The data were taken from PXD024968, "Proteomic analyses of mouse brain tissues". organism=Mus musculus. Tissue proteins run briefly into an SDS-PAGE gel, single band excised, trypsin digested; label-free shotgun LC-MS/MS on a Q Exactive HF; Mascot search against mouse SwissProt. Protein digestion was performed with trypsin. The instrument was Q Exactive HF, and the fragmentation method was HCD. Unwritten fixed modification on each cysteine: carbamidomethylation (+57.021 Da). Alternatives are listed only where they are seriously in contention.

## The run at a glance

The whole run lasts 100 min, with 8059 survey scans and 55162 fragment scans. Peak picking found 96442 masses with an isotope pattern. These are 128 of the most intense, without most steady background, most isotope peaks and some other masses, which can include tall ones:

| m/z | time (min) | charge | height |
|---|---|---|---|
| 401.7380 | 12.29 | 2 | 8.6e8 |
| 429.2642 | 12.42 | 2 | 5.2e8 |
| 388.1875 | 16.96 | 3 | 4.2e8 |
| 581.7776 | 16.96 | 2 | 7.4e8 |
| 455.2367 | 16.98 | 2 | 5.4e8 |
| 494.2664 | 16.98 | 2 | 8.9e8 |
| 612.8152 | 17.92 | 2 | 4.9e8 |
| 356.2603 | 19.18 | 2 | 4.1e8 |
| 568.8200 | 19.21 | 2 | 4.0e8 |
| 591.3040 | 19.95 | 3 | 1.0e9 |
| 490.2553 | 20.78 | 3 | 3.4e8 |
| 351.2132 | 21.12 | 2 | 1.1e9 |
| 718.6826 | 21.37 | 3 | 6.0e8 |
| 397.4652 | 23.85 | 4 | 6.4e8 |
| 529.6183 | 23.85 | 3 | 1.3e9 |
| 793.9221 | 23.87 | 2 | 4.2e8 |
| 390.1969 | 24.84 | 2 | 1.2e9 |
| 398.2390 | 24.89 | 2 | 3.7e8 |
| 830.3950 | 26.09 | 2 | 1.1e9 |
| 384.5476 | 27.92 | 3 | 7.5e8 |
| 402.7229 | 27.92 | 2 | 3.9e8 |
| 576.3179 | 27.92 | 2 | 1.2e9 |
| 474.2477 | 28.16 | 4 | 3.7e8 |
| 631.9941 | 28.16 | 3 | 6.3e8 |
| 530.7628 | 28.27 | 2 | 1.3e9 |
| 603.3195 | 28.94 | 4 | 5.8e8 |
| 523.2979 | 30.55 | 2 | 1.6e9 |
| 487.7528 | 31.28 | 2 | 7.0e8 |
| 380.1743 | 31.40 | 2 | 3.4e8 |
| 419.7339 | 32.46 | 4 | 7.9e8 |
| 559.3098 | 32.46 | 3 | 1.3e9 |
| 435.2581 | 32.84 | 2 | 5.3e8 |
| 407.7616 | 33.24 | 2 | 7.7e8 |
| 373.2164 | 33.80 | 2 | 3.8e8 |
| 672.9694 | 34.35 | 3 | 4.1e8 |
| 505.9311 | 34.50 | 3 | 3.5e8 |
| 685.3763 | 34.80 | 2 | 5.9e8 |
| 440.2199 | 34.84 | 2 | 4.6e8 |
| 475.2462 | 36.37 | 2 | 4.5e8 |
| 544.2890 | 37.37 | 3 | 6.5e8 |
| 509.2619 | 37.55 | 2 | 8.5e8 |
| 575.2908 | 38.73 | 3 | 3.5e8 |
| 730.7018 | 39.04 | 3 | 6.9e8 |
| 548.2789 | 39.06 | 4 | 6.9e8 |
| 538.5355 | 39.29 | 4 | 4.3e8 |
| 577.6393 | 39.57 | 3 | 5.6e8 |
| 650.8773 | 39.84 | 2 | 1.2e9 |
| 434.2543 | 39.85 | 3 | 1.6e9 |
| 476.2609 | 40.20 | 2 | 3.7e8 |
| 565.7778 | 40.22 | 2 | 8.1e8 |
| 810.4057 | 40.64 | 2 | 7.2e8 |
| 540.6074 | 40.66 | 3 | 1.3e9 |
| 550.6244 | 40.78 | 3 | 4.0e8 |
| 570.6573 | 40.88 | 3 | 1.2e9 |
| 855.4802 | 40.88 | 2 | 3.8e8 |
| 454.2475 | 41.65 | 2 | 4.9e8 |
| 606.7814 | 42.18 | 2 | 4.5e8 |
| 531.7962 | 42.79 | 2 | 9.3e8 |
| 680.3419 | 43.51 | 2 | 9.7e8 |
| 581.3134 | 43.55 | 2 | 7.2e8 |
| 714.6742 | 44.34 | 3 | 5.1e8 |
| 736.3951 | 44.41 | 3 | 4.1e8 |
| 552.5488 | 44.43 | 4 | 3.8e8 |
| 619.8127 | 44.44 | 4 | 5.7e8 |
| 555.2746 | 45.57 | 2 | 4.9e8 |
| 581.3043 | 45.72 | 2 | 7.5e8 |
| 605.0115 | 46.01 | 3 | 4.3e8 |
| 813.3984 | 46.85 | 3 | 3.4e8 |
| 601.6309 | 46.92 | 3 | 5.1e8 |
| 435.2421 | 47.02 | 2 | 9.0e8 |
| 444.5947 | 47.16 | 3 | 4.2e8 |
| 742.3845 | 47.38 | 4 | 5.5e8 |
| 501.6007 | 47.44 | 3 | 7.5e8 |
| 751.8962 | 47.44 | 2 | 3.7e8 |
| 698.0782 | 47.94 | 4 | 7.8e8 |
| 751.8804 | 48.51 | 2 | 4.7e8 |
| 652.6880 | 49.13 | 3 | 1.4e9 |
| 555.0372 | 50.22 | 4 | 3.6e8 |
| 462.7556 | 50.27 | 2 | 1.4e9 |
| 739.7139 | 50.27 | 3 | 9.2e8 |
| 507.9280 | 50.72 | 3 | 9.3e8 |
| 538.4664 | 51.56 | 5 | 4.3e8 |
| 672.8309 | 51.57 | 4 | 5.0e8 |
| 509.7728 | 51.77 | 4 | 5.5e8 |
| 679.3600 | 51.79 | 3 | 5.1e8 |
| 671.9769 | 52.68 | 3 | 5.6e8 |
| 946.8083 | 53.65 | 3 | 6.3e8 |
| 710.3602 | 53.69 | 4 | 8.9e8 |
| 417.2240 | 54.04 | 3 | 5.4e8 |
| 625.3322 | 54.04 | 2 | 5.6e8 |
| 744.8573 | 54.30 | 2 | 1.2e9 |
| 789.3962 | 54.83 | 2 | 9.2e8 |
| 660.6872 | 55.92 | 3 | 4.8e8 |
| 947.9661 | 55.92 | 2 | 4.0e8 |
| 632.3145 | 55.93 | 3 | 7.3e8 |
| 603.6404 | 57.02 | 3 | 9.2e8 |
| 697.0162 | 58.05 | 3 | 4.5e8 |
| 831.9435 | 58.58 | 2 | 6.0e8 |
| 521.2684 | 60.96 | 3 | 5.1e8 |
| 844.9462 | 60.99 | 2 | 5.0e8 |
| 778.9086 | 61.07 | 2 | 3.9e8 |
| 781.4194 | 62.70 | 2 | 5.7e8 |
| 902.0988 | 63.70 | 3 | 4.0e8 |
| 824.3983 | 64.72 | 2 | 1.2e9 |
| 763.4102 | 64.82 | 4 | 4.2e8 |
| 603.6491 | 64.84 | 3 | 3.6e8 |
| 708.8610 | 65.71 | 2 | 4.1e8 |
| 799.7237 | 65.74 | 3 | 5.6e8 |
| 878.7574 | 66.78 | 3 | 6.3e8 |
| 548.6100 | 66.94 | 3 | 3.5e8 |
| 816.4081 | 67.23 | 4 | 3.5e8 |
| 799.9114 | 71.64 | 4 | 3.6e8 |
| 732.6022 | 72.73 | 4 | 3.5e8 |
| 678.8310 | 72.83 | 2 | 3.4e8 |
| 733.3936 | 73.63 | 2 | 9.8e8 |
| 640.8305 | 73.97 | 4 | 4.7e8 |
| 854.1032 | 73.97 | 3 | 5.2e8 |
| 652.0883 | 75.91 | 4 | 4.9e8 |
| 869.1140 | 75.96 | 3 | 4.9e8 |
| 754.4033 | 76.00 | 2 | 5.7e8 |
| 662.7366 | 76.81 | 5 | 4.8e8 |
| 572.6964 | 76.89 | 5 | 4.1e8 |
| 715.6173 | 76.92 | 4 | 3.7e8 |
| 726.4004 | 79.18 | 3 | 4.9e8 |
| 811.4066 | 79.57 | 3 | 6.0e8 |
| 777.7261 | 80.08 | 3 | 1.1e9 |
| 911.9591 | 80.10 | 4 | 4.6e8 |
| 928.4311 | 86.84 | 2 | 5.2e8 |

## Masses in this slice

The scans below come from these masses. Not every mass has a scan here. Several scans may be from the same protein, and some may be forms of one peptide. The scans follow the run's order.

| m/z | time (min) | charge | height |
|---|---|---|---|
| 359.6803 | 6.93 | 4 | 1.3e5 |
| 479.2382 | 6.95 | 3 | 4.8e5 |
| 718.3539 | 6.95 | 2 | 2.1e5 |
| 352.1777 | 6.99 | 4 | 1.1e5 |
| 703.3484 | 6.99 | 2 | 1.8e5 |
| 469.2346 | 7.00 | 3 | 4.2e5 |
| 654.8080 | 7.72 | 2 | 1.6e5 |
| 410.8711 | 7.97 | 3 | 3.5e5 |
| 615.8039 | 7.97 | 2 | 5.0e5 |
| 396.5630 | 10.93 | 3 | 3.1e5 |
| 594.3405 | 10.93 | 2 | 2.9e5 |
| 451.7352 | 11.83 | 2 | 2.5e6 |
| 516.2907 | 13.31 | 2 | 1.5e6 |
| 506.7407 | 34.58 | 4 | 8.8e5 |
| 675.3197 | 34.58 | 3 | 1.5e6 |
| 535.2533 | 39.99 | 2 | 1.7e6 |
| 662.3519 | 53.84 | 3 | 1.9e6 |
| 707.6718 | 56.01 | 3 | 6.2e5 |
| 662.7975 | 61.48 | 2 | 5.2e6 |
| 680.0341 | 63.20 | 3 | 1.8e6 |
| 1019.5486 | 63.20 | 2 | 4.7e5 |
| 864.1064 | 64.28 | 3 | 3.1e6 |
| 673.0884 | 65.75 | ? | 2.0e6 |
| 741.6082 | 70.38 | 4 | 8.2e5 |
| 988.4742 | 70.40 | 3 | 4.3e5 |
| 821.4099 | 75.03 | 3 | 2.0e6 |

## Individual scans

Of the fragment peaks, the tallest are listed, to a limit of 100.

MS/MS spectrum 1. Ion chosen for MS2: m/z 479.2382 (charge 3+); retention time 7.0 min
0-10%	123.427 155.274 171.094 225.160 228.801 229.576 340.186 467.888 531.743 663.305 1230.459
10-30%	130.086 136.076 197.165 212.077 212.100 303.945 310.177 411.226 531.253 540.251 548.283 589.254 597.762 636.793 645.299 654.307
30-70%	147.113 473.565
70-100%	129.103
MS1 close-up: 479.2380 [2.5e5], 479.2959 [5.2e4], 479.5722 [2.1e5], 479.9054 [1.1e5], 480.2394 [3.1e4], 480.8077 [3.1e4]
Explained peaks:
129.103  y1-H2O
130.086  y1-NH3
136.076  Y immonium
147.113  y1
225.160  b2-NH3
310.177  y2
340.186  b3-NH3
411.226  y3
473.565  precursor-NH3 3+
531.253  y4-NH3
531.743  y8-NH3 2+
540.251  y8 2+
548.283  y4
589.254  y9-NH3 2+
597.762  y9 2+
636.793  b10-NH3 2+
645.299  b5
654.307  y10 2+
663.305  y5
Assignment: KLDQCKDHTYK 99%
Source protein: Nebulin (Neb, A0A571BF58)

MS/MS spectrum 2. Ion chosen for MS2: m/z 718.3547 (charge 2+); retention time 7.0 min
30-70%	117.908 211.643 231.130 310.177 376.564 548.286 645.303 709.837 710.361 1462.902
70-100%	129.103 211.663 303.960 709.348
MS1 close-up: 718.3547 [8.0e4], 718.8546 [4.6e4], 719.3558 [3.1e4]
The same neutral mass as scan 1, at another charge and at about the same time. The peaks in common include that scan's b5, y2 and y4.
Explained peaks:
129.103  y1-H2O
310.177  y2
548.286  y4
645.303  b5
709.348  precursor-H2O 2+
709.837  precursor-NH3 2+
Assignment: KLDQCKDHTYK 90%
Source protein: Nebulin (Neb, A0A571BF58)

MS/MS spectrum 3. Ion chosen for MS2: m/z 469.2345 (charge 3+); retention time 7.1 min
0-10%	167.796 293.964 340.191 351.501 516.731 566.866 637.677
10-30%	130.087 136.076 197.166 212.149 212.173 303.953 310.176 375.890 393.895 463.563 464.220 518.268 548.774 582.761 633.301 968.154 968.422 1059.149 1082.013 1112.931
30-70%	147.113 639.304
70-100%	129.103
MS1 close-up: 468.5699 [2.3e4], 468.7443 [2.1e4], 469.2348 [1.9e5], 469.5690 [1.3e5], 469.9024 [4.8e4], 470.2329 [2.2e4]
Explained peaks:
129.103  y1-H2O
130.087  y1-NH3
136.076  Y immonium
147.113  y1
310.176  y2
340.191  b3-NH3
463.563  precursor-NH3 3+
516.731  y8-NH3 2+
518.268  y4
582.761  y9 2+
633.301  y5
639.304  y10 2+
Assignment: KLDQCKDHAYK 99%
Source protein: Nebulin (Neb, A0A571BF58)

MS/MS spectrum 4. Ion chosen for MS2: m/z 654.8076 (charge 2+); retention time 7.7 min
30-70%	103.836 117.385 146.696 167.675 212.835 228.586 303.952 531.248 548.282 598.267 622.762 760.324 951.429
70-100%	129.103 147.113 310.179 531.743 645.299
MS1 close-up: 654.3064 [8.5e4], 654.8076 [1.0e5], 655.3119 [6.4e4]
Explained peaks:
129.103  y1-H2O
147.113  y1
310.179  y2
531.248  y4-NH3
531.743  y8-NH3 2+
548.282  y4
645.299  b5
760.324  b6
951.429  y7
Assignment: LDQCKDHTYK via the M+1 peak 99%
Source protein: Nebulin (Neb, A0A571BF58)

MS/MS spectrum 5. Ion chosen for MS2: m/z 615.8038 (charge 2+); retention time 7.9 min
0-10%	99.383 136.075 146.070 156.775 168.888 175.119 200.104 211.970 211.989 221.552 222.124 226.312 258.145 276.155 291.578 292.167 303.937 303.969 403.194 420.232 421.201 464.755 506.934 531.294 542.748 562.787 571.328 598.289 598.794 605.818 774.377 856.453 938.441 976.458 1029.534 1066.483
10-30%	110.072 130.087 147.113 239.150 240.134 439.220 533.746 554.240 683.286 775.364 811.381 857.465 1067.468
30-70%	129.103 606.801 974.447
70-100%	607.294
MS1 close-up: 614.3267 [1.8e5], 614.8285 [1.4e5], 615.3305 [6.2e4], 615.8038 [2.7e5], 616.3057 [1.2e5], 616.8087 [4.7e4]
Explained peaks:
129.103  y1-H2O
130.087  y1-NH3
136.075  Y immonium
147.113  y1
239.150  b2-H2O
240.134  b2-NH3
258.145  y2-H2O
276.155  y2
292.167  int KY
403.194  b3-NH3
420.232  b3
421.201  y3-H2O
439.220  y3
531.294  b4-NH3
533.746  b8-H2O 2+
542.748  b8 2+
554.240  y4
606.801  precursor-H2O 2+
607.294  precursor-NH3 2+
683.286  y5
774.377  b6-H2O
775.364  b6-NH3
811.381  y6
938.441  b7-NH3
974.447  y7
1066.483  b8-H2O
1067.468  b8-NH3
Assignment: QKYKEDYEK 99%
Source protein: Nebulin (Neb, A0A571BF58)

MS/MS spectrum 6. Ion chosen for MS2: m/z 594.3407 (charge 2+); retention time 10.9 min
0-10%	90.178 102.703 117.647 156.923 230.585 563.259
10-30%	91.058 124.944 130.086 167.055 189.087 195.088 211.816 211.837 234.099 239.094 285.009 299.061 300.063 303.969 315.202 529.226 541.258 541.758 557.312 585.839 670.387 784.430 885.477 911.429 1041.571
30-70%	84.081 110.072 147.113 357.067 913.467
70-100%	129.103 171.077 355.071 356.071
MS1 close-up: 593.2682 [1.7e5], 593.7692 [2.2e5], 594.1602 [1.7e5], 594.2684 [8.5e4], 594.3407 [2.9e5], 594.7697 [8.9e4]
Explained peaks:
84.081  K-NH3 immonium
129.103  y1-H2O
130.086  y1-NH3
147.113  y1
557.312  b5
670.387  b6
784.430  b7
885.477  a8
913.467  b8
1041.571  b9
Assignment: RASEILNEKK 99%
Source protein: Nebulin (Neb, A0A571BF58)

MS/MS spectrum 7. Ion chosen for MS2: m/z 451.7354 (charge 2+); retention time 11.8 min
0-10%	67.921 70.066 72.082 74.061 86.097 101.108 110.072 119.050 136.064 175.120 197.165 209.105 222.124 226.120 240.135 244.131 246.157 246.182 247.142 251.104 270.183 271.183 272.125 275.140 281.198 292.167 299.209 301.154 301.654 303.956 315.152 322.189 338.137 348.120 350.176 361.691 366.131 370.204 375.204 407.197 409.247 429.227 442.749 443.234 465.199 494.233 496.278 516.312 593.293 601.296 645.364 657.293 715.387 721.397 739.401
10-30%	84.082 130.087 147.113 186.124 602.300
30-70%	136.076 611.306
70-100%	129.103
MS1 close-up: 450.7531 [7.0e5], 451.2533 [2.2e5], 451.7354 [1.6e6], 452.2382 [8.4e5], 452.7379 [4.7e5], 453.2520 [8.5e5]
Explained peaks:
72.082  V immonium
84.082  K-NH3 immonium
101.108  K immonium
129.103  y1-H2O
130.087  y1-NH3
136.076  Y immonium
147.113  y1
244.131  int KD
246.182  y2
251.104  int SY
275.140  b2-NH3
292.167  b2
348.120  int DSY-H2O
350.176  int SYV
361.691  y6-NH3 2+
366.131  int DSY
370.204  y6 2+
407.197  b3
409.247  y3
465.199  int DSYV
494.233  b4
496.278  y4
593.293  y5-H2O
611.306  y5
657.293  b5
721.397  y6-H2O
739.401  y6
Assignment: YKDSYVK 99%
Source protein: Nebulin (Neb, A0A571BF58)

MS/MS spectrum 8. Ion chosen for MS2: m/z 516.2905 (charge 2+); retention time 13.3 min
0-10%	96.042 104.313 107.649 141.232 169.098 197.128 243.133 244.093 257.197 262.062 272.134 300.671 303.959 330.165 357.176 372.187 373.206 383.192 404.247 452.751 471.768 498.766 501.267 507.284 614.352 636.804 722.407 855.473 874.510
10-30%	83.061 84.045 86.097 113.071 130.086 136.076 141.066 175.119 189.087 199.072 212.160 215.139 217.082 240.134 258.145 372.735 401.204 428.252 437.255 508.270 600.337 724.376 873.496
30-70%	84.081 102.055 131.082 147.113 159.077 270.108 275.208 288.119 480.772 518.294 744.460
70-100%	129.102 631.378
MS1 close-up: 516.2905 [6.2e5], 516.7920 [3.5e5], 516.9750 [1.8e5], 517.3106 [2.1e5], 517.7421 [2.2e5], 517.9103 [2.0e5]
Explained peaks:
84.045  E-H2O immonium
84.081  K-NH3 immonium
86.097  L/I immonium
102.055  E immonium
129.102  y1-H2O
130.086  y1-NH3
131.082  a2
141.066  b2-H2O
147.113  y1
159.077  b2
189.087  int SE-CO
199.072  int SE-H2O
215.139  int EI-CO
217.082  int SE
240.134  int EK-H2O
243.133  int EI
244.093  int NE
257.197  y2-H2O
258.145  int EK
270.108  b3-H2O
275.208  y2
288.119  b3
330.165  int SEI
357.176  int LNE
372.187  int NEK
372.735  y6 2+
373.206  a4
383.192  b4-H2O
401.204  b4
404.247  y3
428.252  y7-H2O 2+
437.255  y7 2+
471.768  y8-H2O 2+
480.772  y8 2+
501.267  y4-NH3
507.284  precursor-H2O 2+
518.294  y4
614.352  y5-NH3
631.378  y5
744.460  y6
Assignment: ASEILNEKK 99%
Source protein: Nebulin (Neb, A0A571BF58)

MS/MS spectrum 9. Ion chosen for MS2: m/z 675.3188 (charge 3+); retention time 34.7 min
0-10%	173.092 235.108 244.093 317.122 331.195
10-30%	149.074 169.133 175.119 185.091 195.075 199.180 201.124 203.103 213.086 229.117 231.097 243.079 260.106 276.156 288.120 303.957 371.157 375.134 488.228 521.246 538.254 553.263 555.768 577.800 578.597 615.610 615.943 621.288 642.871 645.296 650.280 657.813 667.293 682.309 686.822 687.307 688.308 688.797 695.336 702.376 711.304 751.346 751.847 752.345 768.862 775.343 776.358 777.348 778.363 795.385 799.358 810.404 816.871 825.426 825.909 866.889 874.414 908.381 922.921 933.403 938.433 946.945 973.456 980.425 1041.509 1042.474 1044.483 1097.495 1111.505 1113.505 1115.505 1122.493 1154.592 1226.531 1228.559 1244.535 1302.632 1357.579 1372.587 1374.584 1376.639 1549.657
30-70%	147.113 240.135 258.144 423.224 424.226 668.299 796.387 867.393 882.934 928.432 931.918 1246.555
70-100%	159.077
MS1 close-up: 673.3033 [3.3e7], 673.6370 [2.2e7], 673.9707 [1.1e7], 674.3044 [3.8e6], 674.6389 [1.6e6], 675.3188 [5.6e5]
Explained peaks:
147.113  y1
243.079  b2-NH3
258.144  y2-H2O
260.106  b2
276.156  y2
375.134  b3
553.263  y4
682.309  y5
686.822  y11-NH3 2+
695.336  y11 2+
768.862  y12 2+
810.404  y6
825.426  y13 2+
874.414  y14-NH3 2+
882.934  y14 2+
938.433  y15-NH3 2+
946.945  y15 2+
973.456  y7
1302.632  y10
Assignment: MQDLFSSNKYKENYEK 99%
Source protein: Nebulin (Neb, A0A571BF58)

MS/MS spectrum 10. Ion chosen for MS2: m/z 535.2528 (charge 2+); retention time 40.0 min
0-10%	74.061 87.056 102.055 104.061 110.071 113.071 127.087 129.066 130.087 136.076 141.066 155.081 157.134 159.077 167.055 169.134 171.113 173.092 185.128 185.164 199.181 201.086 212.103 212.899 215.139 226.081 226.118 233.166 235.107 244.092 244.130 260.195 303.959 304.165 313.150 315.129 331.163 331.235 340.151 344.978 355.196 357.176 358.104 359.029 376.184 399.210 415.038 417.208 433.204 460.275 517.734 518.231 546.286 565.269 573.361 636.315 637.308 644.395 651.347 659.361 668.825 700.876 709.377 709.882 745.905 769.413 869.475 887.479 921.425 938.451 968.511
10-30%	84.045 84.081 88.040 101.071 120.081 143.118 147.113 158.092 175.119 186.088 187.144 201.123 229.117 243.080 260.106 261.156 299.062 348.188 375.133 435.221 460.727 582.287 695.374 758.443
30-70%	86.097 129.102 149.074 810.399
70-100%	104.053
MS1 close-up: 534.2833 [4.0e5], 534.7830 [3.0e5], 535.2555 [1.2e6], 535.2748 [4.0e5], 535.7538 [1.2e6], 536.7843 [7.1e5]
Relative to scan 9, the neutral mass is about 954.44 Da lighter. The peaks in common include that scan's b2, b3 and y1. Moved by the same mass: that scan's y10 to 348.188 (y3 here).
Explained peaks:
84.045  Q-NH3 immonium
84.081  K-NH3 immonium
86.097  L/I immonium
87.056  N immonium
88.040  D immonium
101.071  Q immonium
104.053  M immonium
120.081  F immonium
129.102  y1-H2O
130.087  y1-NH3
147.113  y1
201.123  int DL-CO
229.117  int DL
235.107  int FS
243.080  b2-NH3
244.092  int QD
244.130  y2-NH3
260.106  b2
261.156  y2
331.163  y3-NH3
348.188  y3
357.176  int QDL
358.104  b3-NH3
375.133  b3
376.184  int DLF
417.208  y4-H2O
435.221  y4
460.727  y8-H2O 2+
582.287  y5
695.374  y6
810.399  y7
921.425  y8-NH3
938.451  y8
Assignment: MQDLFSSNK 99%
Source protein: Nebulin (Neb, A0A571BF58)

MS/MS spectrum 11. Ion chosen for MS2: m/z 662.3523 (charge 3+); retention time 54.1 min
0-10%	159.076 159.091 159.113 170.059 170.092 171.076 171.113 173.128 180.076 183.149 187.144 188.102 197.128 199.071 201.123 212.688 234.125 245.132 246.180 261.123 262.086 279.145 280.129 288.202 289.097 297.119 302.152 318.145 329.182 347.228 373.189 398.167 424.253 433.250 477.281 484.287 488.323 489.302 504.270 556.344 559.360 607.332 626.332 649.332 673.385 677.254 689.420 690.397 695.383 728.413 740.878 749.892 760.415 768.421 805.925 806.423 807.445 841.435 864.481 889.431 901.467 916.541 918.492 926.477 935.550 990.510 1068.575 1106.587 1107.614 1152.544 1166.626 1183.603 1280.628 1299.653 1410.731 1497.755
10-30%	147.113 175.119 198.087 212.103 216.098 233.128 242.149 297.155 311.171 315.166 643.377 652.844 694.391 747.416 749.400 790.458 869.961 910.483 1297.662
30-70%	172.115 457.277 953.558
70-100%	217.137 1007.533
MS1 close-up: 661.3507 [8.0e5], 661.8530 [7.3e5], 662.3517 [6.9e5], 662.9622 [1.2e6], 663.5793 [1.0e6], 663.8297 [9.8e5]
Explained peaks:
147.113  y1
217.137  a2
242.149  int IGA
245.132  b2
297.155  int SIN-H2O
302.152  b3
315.166  int SIN
329.182  int GALS
347.228  y3
373.189  b4
477.281  y8 2+
484.287  y4
649.332  y11 2+
728.413  y6
740.878  y13-NH3 2+
749.400  y13 2+
805.925  y14 2+
806.423  y14 2+ M+1
841.435  y15 2+
869.961  y16 2+
935.550  y8-H2O
953.558  y8
1068.575  y9
1183.603  y10
1280.628  y11-NH3
1297.662  y11
1410.731  y12
1497.755  y13
Assignment: MIGALSINDDPKMLHSLK via the M+2 peak 99%
Source protein: Nebulin (Neb, A0A571BF58)

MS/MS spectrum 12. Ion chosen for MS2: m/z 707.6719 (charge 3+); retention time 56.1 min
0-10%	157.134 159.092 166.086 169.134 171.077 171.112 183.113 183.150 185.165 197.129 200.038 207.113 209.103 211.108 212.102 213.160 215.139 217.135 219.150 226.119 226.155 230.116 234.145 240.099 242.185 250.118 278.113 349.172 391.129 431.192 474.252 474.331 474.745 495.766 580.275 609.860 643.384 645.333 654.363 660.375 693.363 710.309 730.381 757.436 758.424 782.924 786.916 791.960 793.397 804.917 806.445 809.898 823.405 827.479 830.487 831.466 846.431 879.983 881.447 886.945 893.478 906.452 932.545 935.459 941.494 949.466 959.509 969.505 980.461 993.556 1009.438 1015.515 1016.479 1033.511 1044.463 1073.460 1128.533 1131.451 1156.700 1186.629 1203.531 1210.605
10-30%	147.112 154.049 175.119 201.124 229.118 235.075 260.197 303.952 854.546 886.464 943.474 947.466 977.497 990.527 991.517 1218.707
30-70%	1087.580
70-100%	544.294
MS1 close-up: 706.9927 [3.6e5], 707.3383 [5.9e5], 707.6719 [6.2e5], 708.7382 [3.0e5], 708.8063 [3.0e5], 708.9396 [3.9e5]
Explained peaks:
147.112  y1
171.077  b2-CH4SO
235.075  b2
242.185  y2-H2O
260.197  y2
474.331  y4
609.860  y10 2+
660.375  y11 2+
804.917  y13 2+
830.487  y7
886.464  y14 2+
943.474  y15 2+
993.556  y8
1218.707  y10
Assignment: SM(ox)NYCETPKYQLDTLLK via the M+1 peak 90%
Source protein: Nebulin (Neb, A0A571BF58)

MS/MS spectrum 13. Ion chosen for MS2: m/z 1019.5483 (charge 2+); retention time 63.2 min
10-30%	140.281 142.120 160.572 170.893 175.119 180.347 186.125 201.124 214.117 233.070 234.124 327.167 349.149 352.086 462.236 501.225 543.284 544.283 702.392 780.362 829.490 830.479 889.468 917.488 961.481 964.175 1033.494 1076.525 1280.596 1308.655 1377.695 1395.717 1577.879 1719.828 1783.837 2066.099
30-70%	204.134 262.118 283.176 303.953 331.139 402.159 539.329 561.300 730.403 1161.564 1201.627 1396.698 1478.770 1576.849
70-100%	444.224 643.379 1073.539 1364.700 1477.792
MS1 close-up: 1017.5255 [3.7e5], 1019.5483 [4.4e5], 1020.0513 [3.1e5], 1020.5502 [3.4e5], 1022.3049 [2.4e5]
Explained peaks:
186.125  y2-H2O
201.124  int SL
204.134  y2
234.124  a2
262.118  b2
327.167  int PGTA
331.139  b3-H2O
349.149  b3
444.224  b4-H2O
462.236  b4
543.284  b5-H2O
544.283  b5-NH3
561.300  b5
643.379  y7
730.403  y8
829.490  y9
1073.539  y11
1201.627  y12
1364.700  y13
1377.695  b12-H2O
1395.717  b12
1477.792  y14
1576.849  y15
Assignment: NFSLVLYKEDVSPGTAIGK 99%
Source protein: a variant or close relative of Nebulin (Neb, A0A571BF58)

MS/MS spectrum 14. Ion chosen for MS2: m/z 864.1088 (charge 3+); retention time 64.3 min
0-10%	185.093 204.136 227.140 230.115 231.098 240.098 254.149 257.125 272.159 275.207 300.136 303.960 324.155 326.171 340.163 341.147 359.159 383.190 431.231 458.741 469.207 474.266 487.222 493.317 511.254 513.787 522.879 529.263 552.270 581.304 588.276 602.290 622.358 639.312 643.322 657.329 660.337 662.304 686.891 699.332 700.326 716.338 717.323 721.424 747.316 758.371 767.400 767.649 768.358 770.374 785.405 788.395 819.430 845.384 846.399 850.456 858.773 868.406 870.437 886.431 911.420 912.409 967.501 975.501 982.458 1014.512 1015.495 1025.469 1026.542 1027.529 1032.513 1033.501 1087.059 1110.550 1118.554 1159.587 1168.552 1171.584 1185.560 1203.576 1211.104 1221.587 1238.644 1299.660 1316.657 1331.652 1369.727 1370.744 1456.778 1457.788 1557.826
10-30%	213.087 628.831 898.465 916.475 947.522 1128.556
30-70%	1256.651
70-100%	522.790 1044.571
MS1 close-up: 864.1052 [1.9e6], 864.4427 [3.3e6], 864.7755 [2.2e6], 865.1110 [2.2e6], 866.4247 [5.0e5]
Explained peaks:
185.093  int PD-CO
213.087  int PD
230.115  int QT
231.098  int TE
254.149  b3-H2O
257.125  int QQ
272.159  b3
275.207  y2
324.155  int PPE
326.171  int LPD
341.147  int TEQ-H2O
359.159  int TEQ
383.190  b4-H2O
474.266  y8 2+
493.317  y4
511.254  b5-H2O
513.787  y9-H2O 2+
522.790  y9 2+
529.263  b5
552.270  int PPEVE
622.358  y5
628.831  y11 2+
639.312  b6-H2O
657.329  b6
699.332  int PPEVEF
721.424  y6
758.371  b7
850.456  y7
868.406  b8-H2O
886.431  b8
947.522  y8
967.501  y17 2+
1015.495  b9-H2O
1026.542  y9-H2O
1027.529  y9-NH3
1033.501  b9
1044.571  y9
1087.059  y19-NH3 2+
1159.587  y10
1203.576  b11-H2O
1221.587  b11
1238.644  y11-H2O
1256.651  y11
1316.657  b12-H2O
1369.727  y12
1456.778  y13
1457.788  y13 M+1
1557.826  y14
Assignment: GLTEQQTQFTSLPDPPEVEFAKK 99%
Source protein: Nebulin (Neb, A0A571BF58)

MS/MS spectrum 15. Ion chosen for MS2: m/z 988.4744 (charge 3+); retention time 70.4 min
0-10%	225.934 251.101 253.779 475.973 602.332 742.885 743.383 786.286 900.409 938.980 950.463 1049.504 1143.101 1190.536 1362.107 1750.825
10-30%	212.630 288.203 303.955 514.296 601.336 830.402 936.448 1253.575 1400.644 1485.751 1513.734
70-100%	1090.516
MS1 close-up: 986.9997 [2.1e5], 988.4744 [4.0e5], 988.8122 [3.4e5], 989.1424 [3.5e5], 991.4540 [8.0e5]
Explained peaks:
288.203  y2
514.296  y4
601.336  y5
830.402  y7
936.448  b7
1090.516  y9
1253.575  y10
1400.644  y11
1513.734  y12
Assignment: KLYTEDWEADKALFYPYNDSPELR 90%
Source protein: Nebulin (Neb, A0A571BF58)

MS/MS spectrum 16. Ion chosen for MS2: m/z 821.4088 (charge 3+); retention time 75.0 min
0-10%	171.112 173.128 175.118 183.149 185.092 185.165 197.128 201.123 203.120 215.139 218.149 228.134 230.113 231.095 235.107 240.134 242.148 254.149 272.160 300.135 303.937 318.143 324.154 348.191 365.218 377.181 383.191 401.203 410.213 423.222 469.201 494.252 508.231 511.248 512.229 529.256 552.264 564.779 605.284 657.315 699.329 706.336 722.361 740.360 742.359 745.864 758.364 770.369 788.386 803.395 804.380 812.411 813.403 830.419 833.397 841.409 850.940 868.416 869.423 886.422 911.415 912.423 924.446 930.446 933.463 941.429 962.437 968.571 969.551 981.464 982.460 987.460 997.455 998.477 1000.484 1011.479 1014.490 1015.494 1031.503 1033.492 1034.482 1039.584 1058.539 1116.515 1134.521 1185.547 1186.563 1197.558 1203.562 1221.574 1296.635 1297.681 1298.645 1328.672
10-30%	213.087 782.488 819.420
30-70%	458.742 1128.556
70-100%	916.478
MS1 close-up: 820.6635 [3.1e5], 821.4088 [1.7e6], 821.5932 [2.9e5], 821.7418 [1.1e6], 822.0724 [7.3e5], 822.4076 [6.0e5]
Against scan 14, this peptide measures about 128.10 Da lighter. Recurring here: that scan's b3, b5, b6, b7, b8, b9 and b11. Moved by the same mass, divided by the ion's charge: that scan's y4 to 365.218 (y3 here), y5 to 494.252 (y4 here), y7 to 722.361 (y6 here), y8 to 819.420 (y7 here), y8 2+ to 410.213 (y7 2+ here).
Explained peaks:
171.112  b2
185.092  int PD-CO
197.128  int LT-H2O
201.123  y2-NH3
213.087  int PD
215.139  int LT
218.149  y2
230.113  int QT
231.095  int TE
254.149  b3-H2O
272.160  b3
324.154  int PPE
348.191  y3-NH3
365.218  y3
377.181  int TQF
383.191  b4-H2O
401.203  b4
410.213  y7 2+
423.222  int LPDP
458.742  y8 2+
494.252  y4
511.248  b5-H2O
512.229  b5-NH3
529.256  b5
552.264  int PPEVE
564.779  y10 2+
657.315  b6
699.329  int PPEVEF
722.361  y6
740.360  b7-H2O
758.364  b7
819.420  y7
868.416  b8-H2O
886.422  b8
916.478  y8
1014.490  y9-NH3
1015.494  b9-H2O
1031.503  y9
1033.492  b9
1116.515  b10-H2O
1128.556  y10
1134.521  b10
1203.562  b11-H2O
1221.574  b11
1328.672  y12
Assignment: GLTEQQTQFTSLPDPPEVEFAK 99%
Source protein: Nebulin (Neb, A0A571BF58)

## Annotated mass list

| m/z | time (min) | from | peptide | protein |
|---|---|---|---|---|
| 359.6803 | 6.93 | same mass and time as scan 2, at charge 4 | KLDQCKDHTYK | Neb |
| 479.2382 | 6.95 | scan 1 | KLDQCKDHTYK | Neb |
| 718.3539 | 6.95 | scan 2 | KLDQCKDHTYK | Neb |
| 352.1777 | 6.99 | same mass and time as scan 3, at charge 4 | KLDQCKDHAYK | Neb |
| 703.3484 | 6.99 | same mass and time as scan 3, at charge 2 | KLDQCKDHAYK | Neb |
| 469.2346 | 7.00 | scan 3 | KLDQCKDHAYK | Neb |
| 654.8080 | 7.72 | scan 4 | LDQCKDHTYK via the M+1 peak | Neb |
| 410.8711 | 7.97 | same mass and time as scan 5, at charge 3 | QKYKEDYEK | Neb |
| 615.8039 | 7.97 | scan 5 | QKYKEDYEK | Neb |
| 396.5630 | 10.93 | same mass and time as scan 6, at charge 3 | RASEILNEKK | Neb |
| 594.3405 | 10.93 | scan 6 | RASEILNEKK | Neb |
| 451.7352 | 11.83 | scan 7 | YKDSYVK | Neb |
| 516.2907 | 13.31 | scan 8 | ASEILNEKK | Neb |
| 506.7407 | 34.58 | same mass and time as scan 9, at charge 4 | MQDLFSSNKYKENYEK | Neb |
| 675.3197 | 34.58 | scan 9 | MQDLFSSNKYKENYEK | Neb |
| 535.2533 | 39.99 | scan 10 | MQDLFSSNK | Neb |
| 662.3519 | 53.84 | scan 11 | MIGALSINDDPKMLHSLK via the M+2 peak | Neb |
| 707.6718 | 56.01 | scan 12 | SM(ox)NYCETPKYQLDTLLK via the M+1 peak | Neb |
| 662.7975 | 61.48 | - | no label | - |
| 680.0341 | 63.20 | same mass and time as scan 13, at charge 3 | NFSLVLYKEDVSPGTAIGK | a variant or close relative of Neb |
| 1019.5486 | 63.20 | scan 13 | NFSLVLYKEDVSPGTAIGK | a variant or close relative of Neb |
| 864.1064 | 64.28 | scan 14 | GLTEQQTQFTSLPDPPEVEFAKK | Neb |
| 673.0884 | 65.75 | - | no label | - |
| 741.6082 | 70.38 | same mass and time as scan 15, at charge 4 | KLYTEDWEADKALFYPYNDSPELR | Neb |
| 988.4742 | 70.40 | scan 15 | KLYTEDWEADKALFYPYNDSPELR | Neb |
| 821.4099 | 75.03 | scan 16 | GLTEQQTQFTSLPDPPEVEFAK | Neb |

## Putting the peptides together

- Scans 1, 2, 3, 4, 5, 6, 7, 8, 9, 10, 11, 12, 13, 14, 15 and 16: 15 peptides of Nebulin (Neb, A0A571BF58) or of its close relatives.